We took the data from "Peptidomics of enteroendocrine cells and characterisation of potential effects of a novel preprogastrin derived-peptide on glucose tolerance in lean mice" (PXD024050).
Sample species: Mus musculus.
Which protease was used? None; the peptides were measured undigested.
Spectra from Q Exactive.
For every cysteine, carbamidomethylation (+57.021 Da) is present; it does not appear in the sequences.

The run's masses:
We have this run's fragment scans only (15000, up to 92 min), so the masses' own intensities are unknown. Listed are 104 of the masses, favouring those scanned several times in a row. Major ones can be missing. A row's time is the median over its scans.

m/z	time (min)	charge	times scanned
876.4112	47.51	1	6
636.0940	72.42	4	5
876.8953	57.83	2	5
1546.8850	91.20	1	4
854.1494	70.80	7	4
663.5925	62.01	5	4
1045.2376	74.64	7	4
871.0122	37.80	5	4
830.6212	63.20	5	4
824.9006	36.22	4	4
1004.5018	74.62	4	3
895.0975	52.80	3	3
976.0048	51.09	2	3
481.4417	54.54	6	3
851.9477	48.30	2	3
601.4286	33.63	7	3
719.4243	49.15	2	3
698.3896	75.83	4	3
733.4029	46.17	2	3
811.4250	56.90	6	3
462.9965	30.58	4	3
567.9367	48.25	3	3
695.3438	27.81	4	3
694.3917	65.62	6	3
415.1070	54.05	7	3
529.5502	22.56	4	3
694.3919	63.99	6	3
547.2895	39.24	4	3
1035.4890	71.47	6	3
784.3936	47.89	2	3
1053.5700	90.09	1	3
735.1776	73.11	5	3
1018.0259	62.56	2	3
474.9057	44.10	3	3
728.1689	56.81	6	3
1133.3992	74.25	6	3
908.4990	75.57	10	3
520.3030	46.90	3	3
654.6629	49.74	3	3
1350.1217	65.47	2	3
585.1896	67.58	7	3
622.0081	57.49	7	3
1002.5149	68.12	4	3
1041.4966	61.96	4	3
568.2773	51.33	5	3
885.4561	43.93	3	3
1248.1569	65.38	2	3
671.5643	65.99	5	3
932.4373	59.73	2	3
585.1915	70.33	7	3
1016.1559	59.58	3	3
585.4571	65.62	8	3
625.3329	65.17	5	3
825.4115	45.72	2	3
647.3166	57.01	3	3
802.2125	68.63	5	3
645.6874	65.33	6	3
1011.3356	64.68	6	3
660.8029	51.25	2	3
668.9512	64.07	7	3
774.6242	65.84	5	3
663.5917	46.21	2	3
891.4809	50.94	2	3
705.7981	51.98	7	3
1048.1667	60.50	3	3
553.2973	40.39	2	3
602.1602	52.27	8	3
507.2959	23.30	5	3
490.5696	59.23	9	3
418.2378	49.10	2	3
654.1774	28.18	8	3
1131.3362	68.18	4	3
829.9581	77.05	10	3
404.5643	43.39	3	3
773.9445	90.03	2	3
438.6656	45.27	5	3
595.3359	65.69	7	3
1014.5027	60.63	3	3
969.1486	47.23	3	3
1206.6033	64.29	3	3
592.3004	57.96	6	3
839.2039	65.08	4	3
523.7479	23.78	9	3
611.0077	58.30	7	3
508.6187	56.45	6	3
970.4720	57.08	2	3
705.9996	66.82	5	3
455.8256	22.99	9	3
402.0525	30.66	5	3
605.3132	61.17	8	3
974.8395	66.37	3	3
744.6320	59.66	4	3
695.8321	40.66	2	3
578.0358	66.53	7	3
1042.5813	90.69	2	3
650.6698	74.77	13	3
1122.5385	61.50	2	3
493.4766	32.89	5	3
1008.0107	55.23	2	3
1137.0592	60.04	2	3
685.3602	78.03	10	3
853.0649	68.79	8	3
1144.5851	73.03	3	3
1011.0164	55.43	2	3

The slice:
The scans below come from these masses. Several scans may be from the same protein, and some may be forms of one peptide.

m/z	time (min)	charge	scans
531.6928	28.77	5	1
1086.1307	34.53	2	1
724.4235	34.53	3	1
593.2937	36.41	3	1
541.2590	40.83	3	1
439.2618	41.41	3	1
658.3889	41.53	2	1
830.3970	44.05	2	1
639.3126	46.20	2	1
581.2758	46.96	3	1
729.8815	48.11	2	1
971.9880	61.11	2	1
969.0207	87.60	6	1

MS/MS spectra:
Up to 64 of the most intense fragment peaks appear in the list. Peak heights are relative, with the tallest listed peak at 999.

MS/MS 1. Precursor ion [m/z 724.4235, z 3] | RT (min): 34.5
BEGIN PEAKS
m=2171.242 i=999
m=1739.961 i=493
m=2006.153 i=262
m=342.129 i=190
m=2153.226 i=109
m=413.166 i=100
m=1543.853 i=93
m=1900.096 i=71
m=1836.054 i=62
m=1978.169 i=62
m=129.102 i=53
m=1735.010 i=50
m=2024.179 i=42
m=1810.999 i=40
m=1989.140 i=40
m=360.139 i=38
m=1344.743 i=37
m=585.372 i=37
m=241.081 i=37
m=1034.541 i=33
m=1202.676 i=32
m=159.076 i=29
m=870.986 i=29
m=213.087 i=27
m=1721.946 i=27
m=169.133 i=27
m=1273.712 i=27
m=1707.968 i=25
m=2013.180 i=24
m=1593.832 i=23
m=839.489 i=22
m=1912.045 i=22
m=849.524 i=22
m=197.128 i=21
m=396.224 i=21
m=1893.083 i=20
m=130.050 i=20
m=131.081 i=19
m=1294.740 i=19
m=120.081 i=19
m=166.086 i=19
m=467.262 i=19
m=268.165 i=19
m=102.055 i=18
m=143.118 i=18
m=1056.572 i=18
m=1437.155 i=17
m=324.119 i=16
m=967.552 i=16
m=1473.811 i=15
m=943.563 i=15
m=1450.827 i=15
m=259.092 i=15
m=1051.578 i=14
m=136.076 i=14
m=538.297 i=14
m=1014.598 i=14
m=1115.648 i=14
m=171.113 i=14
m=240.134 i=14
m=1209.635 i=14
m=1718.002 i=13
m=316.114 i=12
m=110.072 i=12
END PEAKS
Peaks accounted for: 166.086 = y1 +F, 849.524 = y7, 1900.096 = y15, 2013.180 = y16 +L, 159.076 = b2 +SA, 839.489 = b7, 967.552 = b8 +Q, 1209.635 = b10 +QN, 1450.827 = b12 +IK, 1707.968 = b14 +KE, 1836.054 = b15 +K, 1893.083 = b16 +G, 2006.153 = b17 +L, 1989.140 = b17-NH3, 131.081 = a2, 1978.169 = a17, 2171.242 = prec, 102.055 = imm E, 120.081 = imm F
Call: SALPRWKQQNIKKEKGLF - high
Protein: Villin-1 (Vil1, Q62468)

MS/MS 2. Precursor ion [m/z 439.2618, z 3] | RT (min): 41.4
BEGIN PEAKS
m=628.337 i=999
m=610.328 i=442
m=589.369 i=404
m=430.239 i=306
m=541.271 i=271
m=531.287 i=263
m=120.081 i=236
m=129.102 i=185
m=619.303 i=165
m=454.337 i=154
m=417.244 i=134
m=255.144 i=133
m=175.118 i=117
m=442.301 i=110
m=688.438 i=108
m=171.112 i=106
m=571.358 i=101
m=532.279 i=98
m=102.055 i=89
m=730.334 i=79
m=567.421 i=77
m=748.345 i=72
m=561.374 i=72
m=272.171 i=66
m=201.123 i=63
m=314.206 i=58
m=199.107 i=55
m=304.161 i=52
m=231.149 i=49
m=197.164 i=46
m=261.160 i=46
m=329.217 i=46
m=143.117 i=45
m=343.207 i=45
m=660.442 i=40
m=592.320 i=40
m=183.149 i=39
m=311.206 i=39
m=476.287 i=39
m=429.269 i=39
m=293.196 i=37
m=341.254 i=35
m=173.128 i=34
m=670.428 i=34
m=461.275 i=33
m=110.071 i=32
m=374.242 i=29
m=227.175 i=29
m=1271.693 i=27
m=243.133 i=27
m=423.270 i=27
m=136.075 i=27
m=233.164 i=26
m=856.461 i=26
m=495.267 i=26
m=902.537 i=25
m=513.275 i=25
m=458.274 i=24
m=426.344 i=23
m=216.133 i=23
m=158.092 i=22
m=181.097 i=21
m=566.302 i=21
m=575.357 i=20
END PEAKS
Peaks accounted for: 175.118 = y1 +R, 272.171 = y2 +P, 343.207 = y3 +A, 430.239 = y4 +S, 531.287 = y5 +T, 628.337 = y6 +P, 216.133 = b2 +KS, 329.217 = b3 +I, 442.301 = b4 +L, 589.369 = b5 +F, 688.438 = b6 +V, 158.092 = y1-NH3, 255.144 = y2-NH3, 513.275 = y5-H2O, 610.328 = y6-H2O, 856.461 = y8-H2O, 199.107 = b2-NH3, 311.206 = b3-H2O, 571.358 = b5-H2O, 670.428 = b6-H2O, 561.374 = a5, 660.442 = a6, 173.128 = int(SI-CO), 201.123 = int(SI), 227.175 = int(IL), 233.164 = int(LF-CO), 261.160 = int(LF), 314.206 = int(SIL), 374.242 = int(ILF), 461.275 = int(SILF), 120.081 = imm F
Call: KSILFVPTSAPR - high
Protein: Endoplasmin (Hsp90b1, P08113)

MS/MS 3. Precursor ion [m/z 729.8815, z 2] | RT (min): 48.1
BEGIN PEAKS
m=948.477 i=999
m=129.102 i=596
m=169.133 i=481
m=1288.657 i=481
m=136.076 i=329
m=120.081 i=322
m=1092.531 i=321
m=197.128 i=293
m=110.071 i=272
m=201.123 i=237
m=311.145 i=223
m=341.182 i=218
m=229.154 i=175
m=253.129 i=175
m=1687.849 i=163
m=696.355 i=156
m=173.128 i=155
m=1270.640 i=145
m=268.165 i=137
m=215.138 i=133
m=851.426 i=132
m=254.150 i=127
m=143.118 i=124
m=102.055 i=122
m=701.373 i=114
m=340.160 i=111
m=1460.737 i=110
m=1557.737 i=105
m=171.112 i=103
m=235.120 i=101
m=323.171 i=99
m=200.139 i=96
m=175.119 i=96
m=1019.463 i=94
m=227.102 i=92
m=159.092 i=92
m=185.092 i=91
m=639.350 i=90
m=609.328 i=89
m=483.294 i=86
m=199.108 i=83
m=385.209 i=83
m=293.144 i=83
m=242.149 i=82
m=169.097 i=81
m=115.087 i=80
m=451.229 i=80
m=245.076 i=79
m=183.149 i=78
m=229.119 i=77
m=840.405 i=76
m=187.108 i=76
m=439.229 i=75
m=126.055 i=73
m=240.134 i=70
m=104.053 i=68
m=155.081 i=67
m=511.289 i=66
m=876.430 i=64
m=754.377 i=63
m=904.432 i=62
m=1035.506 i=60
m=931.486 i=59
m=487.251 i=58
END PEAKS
Peaks accounted for: 253.129 = y2 +PH, 340.160 = y3 +S, 439.229 = y4 +V, 639.350 = y6 +SI, 754.377 = y7 +D, 851.426 = y8 +P, 948.477 = y9 +P, 1035.506 = y10 +S, 1092.531 = y11 +G, 1288.657 = y13 +PV, 701.373 = y14++ +L, 171.112 = b2 +GL, 268.165 = b3 +P, 511.289 = b6 +VGS, 235.120 = y2-H2O, 1270.640 = y13-H2O, 143.118 = a2, 483.294 = a6, 254.150 = int(PVG), 341.182 = int(PVGS), 609.328 = int(PPDSIV), 110.071 = imm H
Call: GLPVGSPPDSIVSPH - high
Protein: Utrophin (Utrn, E9Q6R7)

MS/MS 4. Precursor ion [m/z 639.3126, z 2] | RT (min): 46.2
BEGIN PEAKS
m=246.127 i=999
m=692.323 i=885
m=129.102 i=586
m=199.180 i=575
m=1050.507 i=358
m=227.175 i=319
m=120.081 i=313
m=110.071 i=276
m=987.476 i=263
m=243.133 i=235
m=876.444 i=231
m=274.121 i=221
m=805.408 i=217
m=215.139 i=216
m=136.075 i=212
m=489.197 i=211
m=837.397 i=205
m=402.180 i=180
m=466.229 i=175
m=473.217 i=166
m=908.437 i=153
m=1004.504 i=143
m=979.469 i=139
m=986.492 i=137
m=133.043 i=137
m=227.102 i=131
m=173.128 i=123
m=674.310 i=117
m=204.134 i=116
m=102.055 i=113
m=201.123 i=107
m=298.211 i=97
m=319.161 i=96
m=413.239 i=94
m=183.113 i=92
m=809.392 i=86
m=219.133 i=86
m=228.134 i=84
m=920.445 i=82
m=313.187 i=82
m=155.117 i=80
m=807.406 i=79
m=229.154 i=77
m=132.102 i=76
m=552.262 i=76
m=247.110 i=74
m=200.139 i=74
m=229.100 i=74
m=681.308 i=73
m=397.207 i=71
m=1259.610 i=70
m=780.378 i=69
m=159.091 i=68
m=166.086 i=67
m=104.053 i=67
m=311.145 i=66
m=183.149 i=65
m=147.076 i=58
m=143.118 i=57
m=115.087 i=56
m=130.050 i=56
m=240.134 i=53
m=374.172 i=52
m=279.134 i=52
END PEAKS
Peaks accounted for: 204.134 = y2 +GK, 319.161 = y3 +D, 466.229 = y4 +F, 692.323 = y6 +PE, 805.408 = y7 +L, 876.444 = y8 +A, 1004.504 = y9 +Q, 274.121 = b2 +CI, 402.180 = b3 +Q, 473.217 = b4 +A, 129.102 = y1-H2O, 674.310 = y6-H2O, 986.492 = y9-H2O, 987.476 = y9-NH3, 133.043 = a1, 246.127 = a2, 227.102 = int(PE), 313.187 = int(IQA), 374.172 = int(PEF), 489.197 = int(PEFD), 102.055 = imm E, 120.081 = imm F
Call: CIQALPEFDGK - high
Protein: Endoplasmin (Hsp90b1, P08113)

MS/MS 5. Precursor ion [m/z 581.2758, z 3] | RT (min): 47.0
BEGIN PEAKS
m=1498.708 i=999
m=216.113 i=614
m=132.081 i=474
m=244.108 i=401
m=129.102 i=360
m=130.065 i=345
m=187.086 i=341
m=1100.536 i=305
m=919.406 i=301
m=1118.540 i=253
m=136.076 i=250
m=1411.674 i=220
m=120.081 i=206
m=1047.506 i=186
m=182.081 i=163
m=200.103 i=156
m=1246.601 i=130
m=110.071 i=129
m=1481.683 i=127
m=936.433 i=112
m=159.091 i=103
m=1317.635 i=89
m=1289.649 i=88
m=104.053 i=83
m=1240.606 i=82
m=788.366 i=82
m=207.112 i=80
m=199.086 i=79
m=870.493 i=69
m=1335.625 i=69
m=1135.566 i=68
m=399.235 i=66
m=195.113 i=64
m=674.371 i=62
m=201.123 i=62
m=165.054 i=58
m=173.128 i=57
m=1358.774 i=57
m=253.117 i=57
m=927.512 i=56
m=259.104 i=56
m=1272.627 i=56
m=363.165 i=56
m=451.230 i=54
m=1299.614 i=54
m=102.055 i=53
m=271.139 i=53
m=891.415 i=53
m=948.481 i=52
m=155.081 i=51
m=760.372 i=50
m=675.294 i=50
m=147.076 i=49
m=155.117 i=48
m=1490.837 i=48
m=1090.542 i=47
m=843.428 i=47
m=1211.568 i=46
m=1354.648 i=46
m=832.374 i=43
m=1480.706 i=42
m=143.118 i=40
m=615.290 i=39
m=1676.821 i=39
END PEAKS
Peaks accounted for: 182.081 = y1 +Y, 253.117 = y2 +A, 1240.606 = y10, 1354.648 = y11 +N, 1411.674 = y12 +G, 1498.708 = y13 +S, 244.108 = b2 +GW, 363.165 = y3-H2O, 1480.706 = y13-H2O, 1481.683 = y13-NH3, 216.113 = a2, 259.104 = int(SGN), 271.139 = int(AQA), 399.235 = int(ERI), 102.055 = imm E, 104.053 = imm M, 136.076 = imm Y, 159.091 = imm W
Call: GWSGNMERIMKAQAY - fairly high
Protein: Endoplasmin (Hsp90b1, P08113)

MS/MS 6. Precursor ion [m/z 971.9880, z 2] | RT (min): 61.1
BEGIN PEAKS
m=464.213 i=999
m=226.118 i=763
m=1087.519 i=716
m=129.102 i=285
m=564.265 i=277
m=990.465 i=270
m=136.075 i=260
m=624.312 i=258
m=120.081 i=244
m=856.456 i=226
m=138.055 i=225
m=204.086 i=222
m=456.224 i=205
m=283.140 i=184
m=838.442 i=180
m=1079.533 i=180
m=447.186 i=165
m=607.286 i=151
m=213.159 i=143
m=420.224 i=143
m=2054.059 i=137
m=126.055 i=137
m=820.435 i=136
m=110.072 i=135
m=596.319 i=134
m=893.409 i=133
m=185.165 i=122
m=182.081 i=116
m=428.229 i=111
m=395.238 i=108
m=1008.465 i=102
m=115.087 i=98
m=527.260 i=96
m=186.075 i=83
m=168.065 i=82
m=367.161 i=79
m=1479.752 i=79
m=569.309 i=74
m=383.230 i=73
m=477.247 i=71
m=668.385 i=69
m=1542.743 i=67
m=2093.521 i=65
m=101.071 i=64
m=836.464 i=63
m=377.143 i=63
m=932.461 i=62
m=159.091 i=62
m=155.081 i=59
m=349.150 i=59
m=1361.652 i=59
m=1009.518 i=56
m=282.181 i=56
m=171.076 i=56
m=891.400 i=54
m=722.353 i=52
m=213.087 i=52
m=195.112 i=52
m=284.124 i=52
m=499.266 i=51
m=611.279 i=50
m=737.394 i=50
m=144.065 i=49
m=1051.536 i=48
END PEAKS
Peaks accounted for: 182.081 = y1 +Y, 367.161 = y3 +QG, 464.213 = y4 +P, 611.279 = y5 +F, 893.409 = y8 +PQG, 990.465 = y9 +P, 1087.519 = y10 +P, 1542.743 = y15, 213.159 = b2 +IV, 856.456 = b9, 1479.752 = b15, 349.150 = y3-H2O, 447.186 = y4-NH3, 282.181 = b3-H2O, 383.230 = b4-H2O, 838.442 = b9-H2O, 185.165 = a2, 155.081 = int(PG), 195.112 = int(PP), 226.118 = int(PQ), 283.140 = int(PQG), 420.224 = int(PPPQ), 456.224 = int(PPGGF), 477.247 = int(PPPQG), 527.260 = int(PPQGF), 624.312 = int(PPPQGF), 101.071 = imm Q, 120.081 = imm F, 136.075 = imm Y
Call: IVSTPPGGFPPPQGFPQGY - high
Protein: DAZ-associated protein 1 (Dazap1, Q9JII5)

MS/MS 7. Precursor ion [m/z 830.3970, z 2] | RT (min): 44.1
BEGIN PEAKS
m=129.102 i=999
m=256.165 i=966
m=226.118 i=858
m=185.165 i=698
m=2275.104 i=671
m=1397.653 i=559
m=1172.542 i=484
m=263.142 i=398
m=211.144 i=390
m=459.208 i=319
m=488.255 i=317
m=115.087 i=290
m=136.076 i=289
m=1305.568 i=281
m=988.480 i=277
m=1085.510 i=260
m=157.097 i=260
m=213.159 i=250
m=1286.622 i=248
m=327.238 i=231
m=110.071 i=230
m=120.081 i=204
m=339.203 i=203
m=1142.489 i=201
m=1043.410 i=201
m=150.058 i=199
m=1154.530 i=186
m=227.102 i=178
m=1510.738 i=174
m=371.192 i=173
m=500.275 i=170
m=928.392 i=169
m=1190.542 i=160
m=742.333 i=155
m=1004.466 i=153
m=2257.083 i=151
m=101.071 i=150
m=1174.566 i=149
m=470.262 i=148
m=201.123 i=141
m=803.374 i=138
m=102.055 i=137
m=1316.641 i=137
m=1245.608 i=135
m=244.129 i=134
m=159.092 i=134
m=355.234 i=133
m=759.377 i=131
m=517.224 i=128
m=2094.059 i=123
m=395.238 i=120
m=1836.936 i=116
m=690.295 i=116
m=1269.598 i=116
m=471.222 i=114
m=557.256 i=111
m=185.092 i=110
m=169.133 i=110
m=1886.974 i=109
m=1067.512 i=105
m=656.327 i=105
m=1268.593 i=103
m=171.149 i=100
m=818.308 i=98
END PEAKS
Peaks accounted for: 150.058 = y1 +M, 263.142 = y2 +L, 488.255 = y4 +PQ, 1004.466 = y9, 1190.542 = y11 +GE, 1305.568 = y12 +D, 157.097 = b2 +VG, 256.165 = b3 +V, 355.234 = b4 +V, 470.262 = b5 +D, 656.327 = b7 +GE, 1085.510 = b11, 1172.542 = b12 +S, 1269.598 = b13 +P, 1397.653 = b14 +Q, 1510.738 = b15 +L, 471.222 = y4-NH3, 1154.530 = b12-H2O, 129.102 = a2, 327.238 = a4, 339.203 = int(PQL), 371.192 = int(GVVD), 101.071 = imm Q, 102.055 = imm E
Call: VGVVDGEKEGDSPQLM - high
Protein: Villin-1 (Vil1, Q62468)

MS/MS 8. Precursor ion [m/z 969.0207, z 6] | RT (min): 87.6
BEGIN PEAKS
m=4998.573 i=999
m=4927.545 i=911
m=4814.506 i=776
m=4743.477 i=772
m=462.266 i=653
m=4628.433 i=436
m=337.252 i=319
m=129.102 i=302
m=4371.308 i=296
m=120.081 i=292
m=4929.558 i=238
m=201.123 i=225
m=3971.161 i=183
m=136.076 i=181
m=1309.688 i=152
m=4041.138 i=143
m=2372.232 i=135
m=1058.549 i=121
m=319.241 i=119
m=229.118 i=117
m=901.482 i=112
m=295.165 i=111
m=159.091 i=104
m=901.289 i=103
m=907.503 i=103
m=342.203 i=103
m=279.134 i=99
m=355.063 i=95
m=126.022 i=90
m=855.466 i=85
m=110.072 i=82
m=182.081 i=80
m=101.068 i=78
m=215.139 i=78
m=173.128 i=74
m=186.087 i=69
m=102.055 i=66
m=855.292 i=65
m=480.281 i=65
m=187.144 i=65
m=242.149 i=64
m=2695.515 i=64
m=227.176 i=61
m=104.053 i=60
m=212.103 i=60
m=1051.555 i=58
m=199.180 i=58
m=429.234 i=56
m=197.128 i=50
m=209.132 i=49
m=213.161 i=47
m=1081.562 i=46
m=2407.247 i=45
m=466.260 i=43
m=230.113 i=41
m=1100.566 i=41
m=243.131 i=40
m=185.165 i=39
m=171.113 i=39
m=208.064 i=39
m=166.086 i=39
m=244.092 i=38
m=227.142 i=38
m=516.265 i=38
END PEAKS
Peaks accounted for: no ion series assigned
Call: unknown

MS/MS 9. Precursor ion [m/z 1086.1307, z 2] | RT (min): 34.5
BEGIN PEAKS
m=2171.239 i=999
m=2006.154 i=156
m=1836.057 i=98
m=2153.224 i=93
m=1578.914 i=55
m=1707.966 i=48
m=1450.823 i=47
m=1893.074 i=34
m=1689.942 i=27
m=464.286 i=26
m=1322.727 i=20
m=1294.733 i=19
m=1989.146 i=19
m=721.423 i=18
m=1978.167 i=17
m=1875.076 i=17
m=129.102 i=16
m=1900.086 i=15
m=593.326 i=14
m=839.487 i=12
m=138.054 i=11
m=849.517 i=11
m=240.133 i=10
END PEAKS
The same neutral mass as scan 1, at another charge and at about the same time. The peaks in common include scan 1's b7, b12, b14, b15, b16, b17, y7 and y15.
Peaks accounted for: 464.286 = y4, 593.326 = y5 +E, 721.423 = y6 +K, 849.517 = y7 +K, 1900.086 = y15, 839.487 = b7, 1322.727 = b11, 1450.823 = b12 +K, 1578.914 = b13 +K, 1707.966 = b14 +E, 1836.057 = b15 +K, 1893.074 = b16 +G, 2006.154 = b17 +L, 1689.942 = b14-H2O, 1875.076 = b16-H2O, 1989.146 = b17-NH3, 1294.733 = a11, 1978.167 = a17, 2171.239 = prec
Call: SALPRWKQQNIKKEKGLF - high
Protein: Villin-1 (Vil1, Q62468)

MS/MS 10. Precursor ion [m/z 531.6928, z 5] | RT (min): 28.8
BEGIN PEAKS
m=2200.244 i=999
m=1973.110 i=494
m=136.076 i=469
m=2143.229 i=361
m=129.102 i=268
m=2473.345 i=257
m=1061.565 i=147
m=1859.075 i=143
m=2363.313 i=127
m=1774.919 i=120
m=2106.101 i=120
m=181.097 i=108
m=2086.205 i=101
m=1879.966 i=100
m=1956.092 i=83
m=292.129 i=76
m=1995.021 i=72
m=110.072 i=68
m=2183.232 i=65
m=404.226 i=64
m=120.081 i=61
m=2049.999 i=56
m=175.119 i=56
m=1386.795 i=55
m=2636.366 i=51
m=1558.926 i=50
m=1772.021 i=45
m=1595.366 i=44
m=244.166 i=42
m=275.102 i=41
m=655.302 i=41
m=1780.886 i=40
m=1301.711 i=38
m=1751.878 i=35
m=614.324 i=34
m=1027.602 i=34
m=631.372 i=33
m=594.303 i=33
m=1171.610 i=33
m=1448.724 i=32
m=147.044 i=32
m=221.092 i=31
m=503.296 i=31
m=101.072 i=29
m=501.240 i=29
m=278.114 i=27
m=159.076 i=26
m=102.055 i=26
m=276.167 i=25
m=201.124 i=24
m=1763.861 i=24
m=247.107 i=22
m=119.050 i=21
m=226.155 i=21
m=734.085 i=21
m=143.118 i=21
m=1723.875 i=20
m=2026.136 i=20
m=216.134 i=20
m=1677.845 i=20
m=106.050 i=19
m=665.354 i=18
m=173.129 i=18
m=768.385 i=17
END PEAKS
Peaks accounted for: 175.119 = y1 +R, 631.372 = y11++, 1558.926 = y14 +PVT, 1772.021 = y16 +GR, 1859.075 = y17 +S, 1973.110 = y18 +N, 2086.205 = y19 +L, 2143.229 = y20 +G, 2200.244 = y21 +G, 734.085 = y21+++, 2363.313 = y22 +Y, 292.129 = b2 +YQ, 1956.092 = y18-NH3, 2183.232 = y21-NH3, 2473.345 = y23-H2O, 275.102 = b2-NH3, 173.129 = int(VT-CO), 201.124 = int(VT), 221.092 = int(YG), 226.155 = int(PK), 278.114 = int(YGG), 101.072 = imm Q, 136.076 = imm Y
Call: YQYGGLNSGRPVTPPRTANPPKKR - fairly high
Protein: Serine/threonine-protein phosphatase PP1-beta catalytic subunit (Ppp1cb, P62141)

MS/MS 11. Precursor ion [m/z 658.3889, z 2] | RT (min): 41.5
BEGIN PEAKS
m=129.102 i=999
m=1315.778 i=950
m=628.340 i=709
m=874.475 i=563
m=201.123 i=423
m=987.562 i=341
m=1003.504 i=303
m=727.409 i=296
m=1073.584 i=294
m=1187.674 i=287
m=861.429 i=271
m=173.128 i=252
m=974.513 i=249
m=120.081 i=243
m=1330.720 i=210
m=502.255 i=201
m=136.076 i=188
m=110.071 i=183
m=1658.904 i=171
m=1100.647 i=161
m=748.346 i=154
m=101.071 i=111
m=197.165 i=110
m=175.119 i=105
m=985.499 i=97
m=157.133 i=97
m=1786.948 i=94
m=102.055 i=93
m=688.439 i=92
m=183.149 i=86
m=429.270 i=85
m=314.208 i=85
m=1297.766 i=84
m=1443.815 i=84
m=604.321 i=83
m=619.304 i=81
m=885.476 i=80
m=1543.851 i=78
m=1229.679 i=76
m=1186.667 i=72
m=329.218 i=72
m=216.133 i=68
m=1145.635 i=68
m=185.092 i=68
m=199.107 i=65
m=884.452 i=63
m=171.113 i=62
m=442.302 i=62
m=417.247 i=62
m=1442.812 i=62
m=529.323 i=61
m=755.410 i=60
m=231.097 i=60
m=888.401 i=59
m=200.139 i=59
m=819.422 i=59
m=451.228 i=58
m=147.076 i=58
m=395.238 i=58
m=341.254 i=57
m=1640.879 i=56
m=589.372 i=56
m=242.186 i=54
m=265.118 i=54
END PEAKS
Same neutral mass as scan 2, in a different charge state and at about the same time. Shared peaks include scan 2's b2, b3, b4, b5, b6, y1 and y6.
Peaks accounted for: 175.119 = y1 +R, 628.340 = y6, 727.409 = y7 +V, 874.475 = y8 +F, 987.562 = y9 +L, 1100.647 = y10 +I, 1187.674 = y11 +S, 216.133 = b2 +KS, 329.218 = b3 +I, 442.302 = b4 +L, 589.372 = b5 +F, 688.439 = b6 +V, 199.107 = b2-NH3, 1315.778 = prec, 314.208 = int(SIL), 120.081 = imm F
Call: KSILFVPTSAPR - high
Protein: Endoplasmin (Hsp90b1, P08113)

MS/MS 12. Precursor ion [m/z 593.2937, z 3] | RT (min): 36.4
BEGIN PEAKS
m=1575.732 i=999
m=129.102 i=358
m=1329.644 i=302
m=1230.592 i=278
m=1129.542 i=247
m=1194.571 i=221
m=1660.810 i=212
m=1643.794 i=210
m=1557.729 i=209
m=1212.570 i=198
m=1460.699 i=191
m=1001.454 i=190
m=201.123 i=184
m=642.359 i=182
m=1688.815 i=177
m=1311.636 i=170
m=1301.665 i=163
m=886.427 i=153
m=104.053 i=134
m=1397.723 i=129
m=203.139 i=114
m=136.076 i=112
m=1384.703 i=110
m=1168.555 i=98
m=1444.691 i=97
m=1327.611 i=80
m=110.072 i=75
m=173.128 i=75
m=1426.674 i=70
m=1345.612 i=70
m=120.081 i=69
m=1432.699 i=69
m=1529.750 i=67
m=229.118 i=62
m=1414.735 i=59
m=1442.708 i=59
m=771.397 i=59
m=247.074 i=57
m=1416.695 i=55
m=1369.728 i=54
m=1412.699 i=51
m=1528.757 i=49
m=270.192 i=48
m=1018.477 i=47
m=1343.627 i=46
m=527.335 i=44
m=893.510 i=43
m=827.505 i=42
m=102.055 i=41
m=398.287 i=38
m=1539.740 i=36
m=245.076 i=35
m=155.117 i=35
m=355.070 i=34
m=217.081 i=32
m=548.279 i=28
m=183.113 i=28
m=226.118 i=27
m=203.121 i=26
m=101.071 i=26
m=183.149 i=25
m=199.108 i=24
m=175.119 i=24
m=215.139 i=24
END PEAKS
Peaks accounted for: 203.139 = y2 +LA, 548.279 = y5 +VMD, 270.192 = b2 +RI, 398.287 = b3 +K, 527.335 = b4 +E, 642.359 = b5 +D, 771.397 = b6 +E, 886.427 = b7 +D, 1001.454 = b8 +D, 1129.542 = b9 +K, 1230.592 = b10 +T, 1329.644 = b11 +V, 1460.699 = b12 +M, 1575.732 = b13 +D, 1688.815 = b14 +L, 1212.570 = b10-H2O, 1311.636 = b11-H2O, 1442.708 = b12-H2O, 1557.729 = b13-H2O, 1301.665 = a11, 1660.810 = a14, 173.128 = int(TV-CO), 183.113 = int(TV-H2O), 201.123 = int(TV), 217.081 = int(ED-CO), 229.118 = int(DL), 245.076 = int(ED), 247.074 = int(MD), 102.055 = imm E, 104.053 = imm M
Call: RIKEDEDDKTVMDLA - high
Protein: Endoplasmin (Hsp90b1, P08113)

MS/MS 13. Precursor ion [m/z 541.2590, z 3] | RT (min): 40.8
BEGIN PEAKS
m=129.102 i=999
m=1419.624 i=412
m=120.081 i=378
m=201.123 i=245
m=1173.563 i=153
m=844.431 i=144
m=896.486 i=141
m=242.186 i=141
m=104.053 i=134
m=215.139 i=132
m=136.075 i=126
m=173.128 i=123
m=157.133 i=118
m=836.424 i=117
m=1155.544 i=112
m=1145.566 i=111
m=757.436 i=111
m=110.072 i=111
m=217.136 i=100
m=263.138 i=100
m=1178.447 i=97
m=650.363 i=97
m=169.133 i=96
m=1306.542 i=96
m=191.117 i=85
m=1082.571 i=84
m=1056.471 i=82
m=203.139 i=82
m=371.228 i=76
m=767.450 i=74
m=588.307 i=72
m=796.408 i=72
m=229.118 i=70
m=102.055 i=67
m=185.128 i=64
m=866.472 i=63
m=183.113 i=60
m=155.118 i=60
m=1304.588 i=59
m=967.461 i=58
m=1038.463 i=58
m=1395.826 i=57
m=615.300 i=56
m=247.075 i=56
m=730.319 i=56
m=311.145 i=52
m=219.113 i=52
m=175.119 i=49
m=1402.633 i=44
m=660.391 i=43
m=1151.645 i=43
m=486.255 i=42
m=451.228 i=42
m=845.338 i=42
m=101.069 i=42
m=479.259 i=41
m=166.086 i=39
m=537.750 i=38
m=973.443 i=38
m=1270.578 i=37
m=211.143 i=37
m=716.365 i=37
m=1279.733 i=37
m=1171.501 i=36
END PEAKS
Compared with scan 12, this peptide measures about 156.10 Da lighter. The peaks in common include scan 12's y2. Shifted by that mass: that scan's b3 to 242.186 (b2 here), b4 to 371.228 (b3 here), b5 to 486.255 (b4 here), b6 to 615.300 (b5 here), b7 to 730.319 (b6 here).
Peaks accounted for: 203.139 = y2 +LA, 242.186 = b2 +IK, 371.228 = b3 +E, 486.255 = b4 +D, 615.300 = b5 +E, 730.319 = b6 +D, 845.338 = b7 +D, 973.443 = b8 +K, 537.750 = b9++ +T, 1173.563 = b10 +V, 1304.588 = b11 +M, 1419.624 = b12 +D, 185.128 = y2-H2O, 1056.471 = b9-H2O, 1155.544 = b10-H2O, 1145.566 = a10, 102.055 = imm E, 104.053 = imm M
Call: IKEDEDDKTVMDLA - high
Protein: Endoplasmin (Hsp90b1, P08113)

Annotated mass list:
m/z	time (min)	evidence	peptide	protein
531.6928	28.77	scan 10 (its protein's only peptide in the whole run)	YQYGGLNSGRPVTPPRTANPPKKR	Ppp1cb (rests on one peptide)
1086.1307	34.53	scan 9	SALPRWKQQNIKKEKGLF	Vil1
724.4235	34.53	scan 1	SALPRWKQQNIKKEKGLF	Vil1
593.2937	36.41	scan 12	RIKEDEDDKTVMDLA	Hsp90b1
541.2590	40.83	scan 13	IKEDEDDKTVMDLA	Hsp90b1
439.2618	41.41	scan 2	KSILFVPTSAPR	Hsp90b1
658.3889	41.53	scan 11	KSILFVPTSAPR	Hsp90b1
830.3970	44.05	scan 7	VGVVDGEKEGDSPQLM	Vil1
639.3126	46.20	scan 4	CIQALPEFDGK	Hsp90b1
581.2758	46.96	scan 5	GWSGNMERIMKAQAY	Hsp90b1
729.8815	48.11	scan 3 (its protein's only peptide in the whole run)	GLPVGSPPDSIVSPH	Utrn (rests on one peptide)
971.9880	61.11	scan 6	IVSTPPGGFPPPQGFPQGY	Dazap1
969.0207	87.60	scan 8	not assigned	-

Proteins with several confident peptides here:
- Scans 1, 7 and 9: 2 peptides of Villin-1 (Vil1, Q62468). These scans cover residues 208-223 and 810-827 of its 827 residues.
- Scans 2, 4, 5, 11, 12 and 13: 5 peptides of Endoplasmin (Hsp90b1, P08113). These scans cover residues 384-395, 576-586, 653-667 and 700-714 of its 802 residues.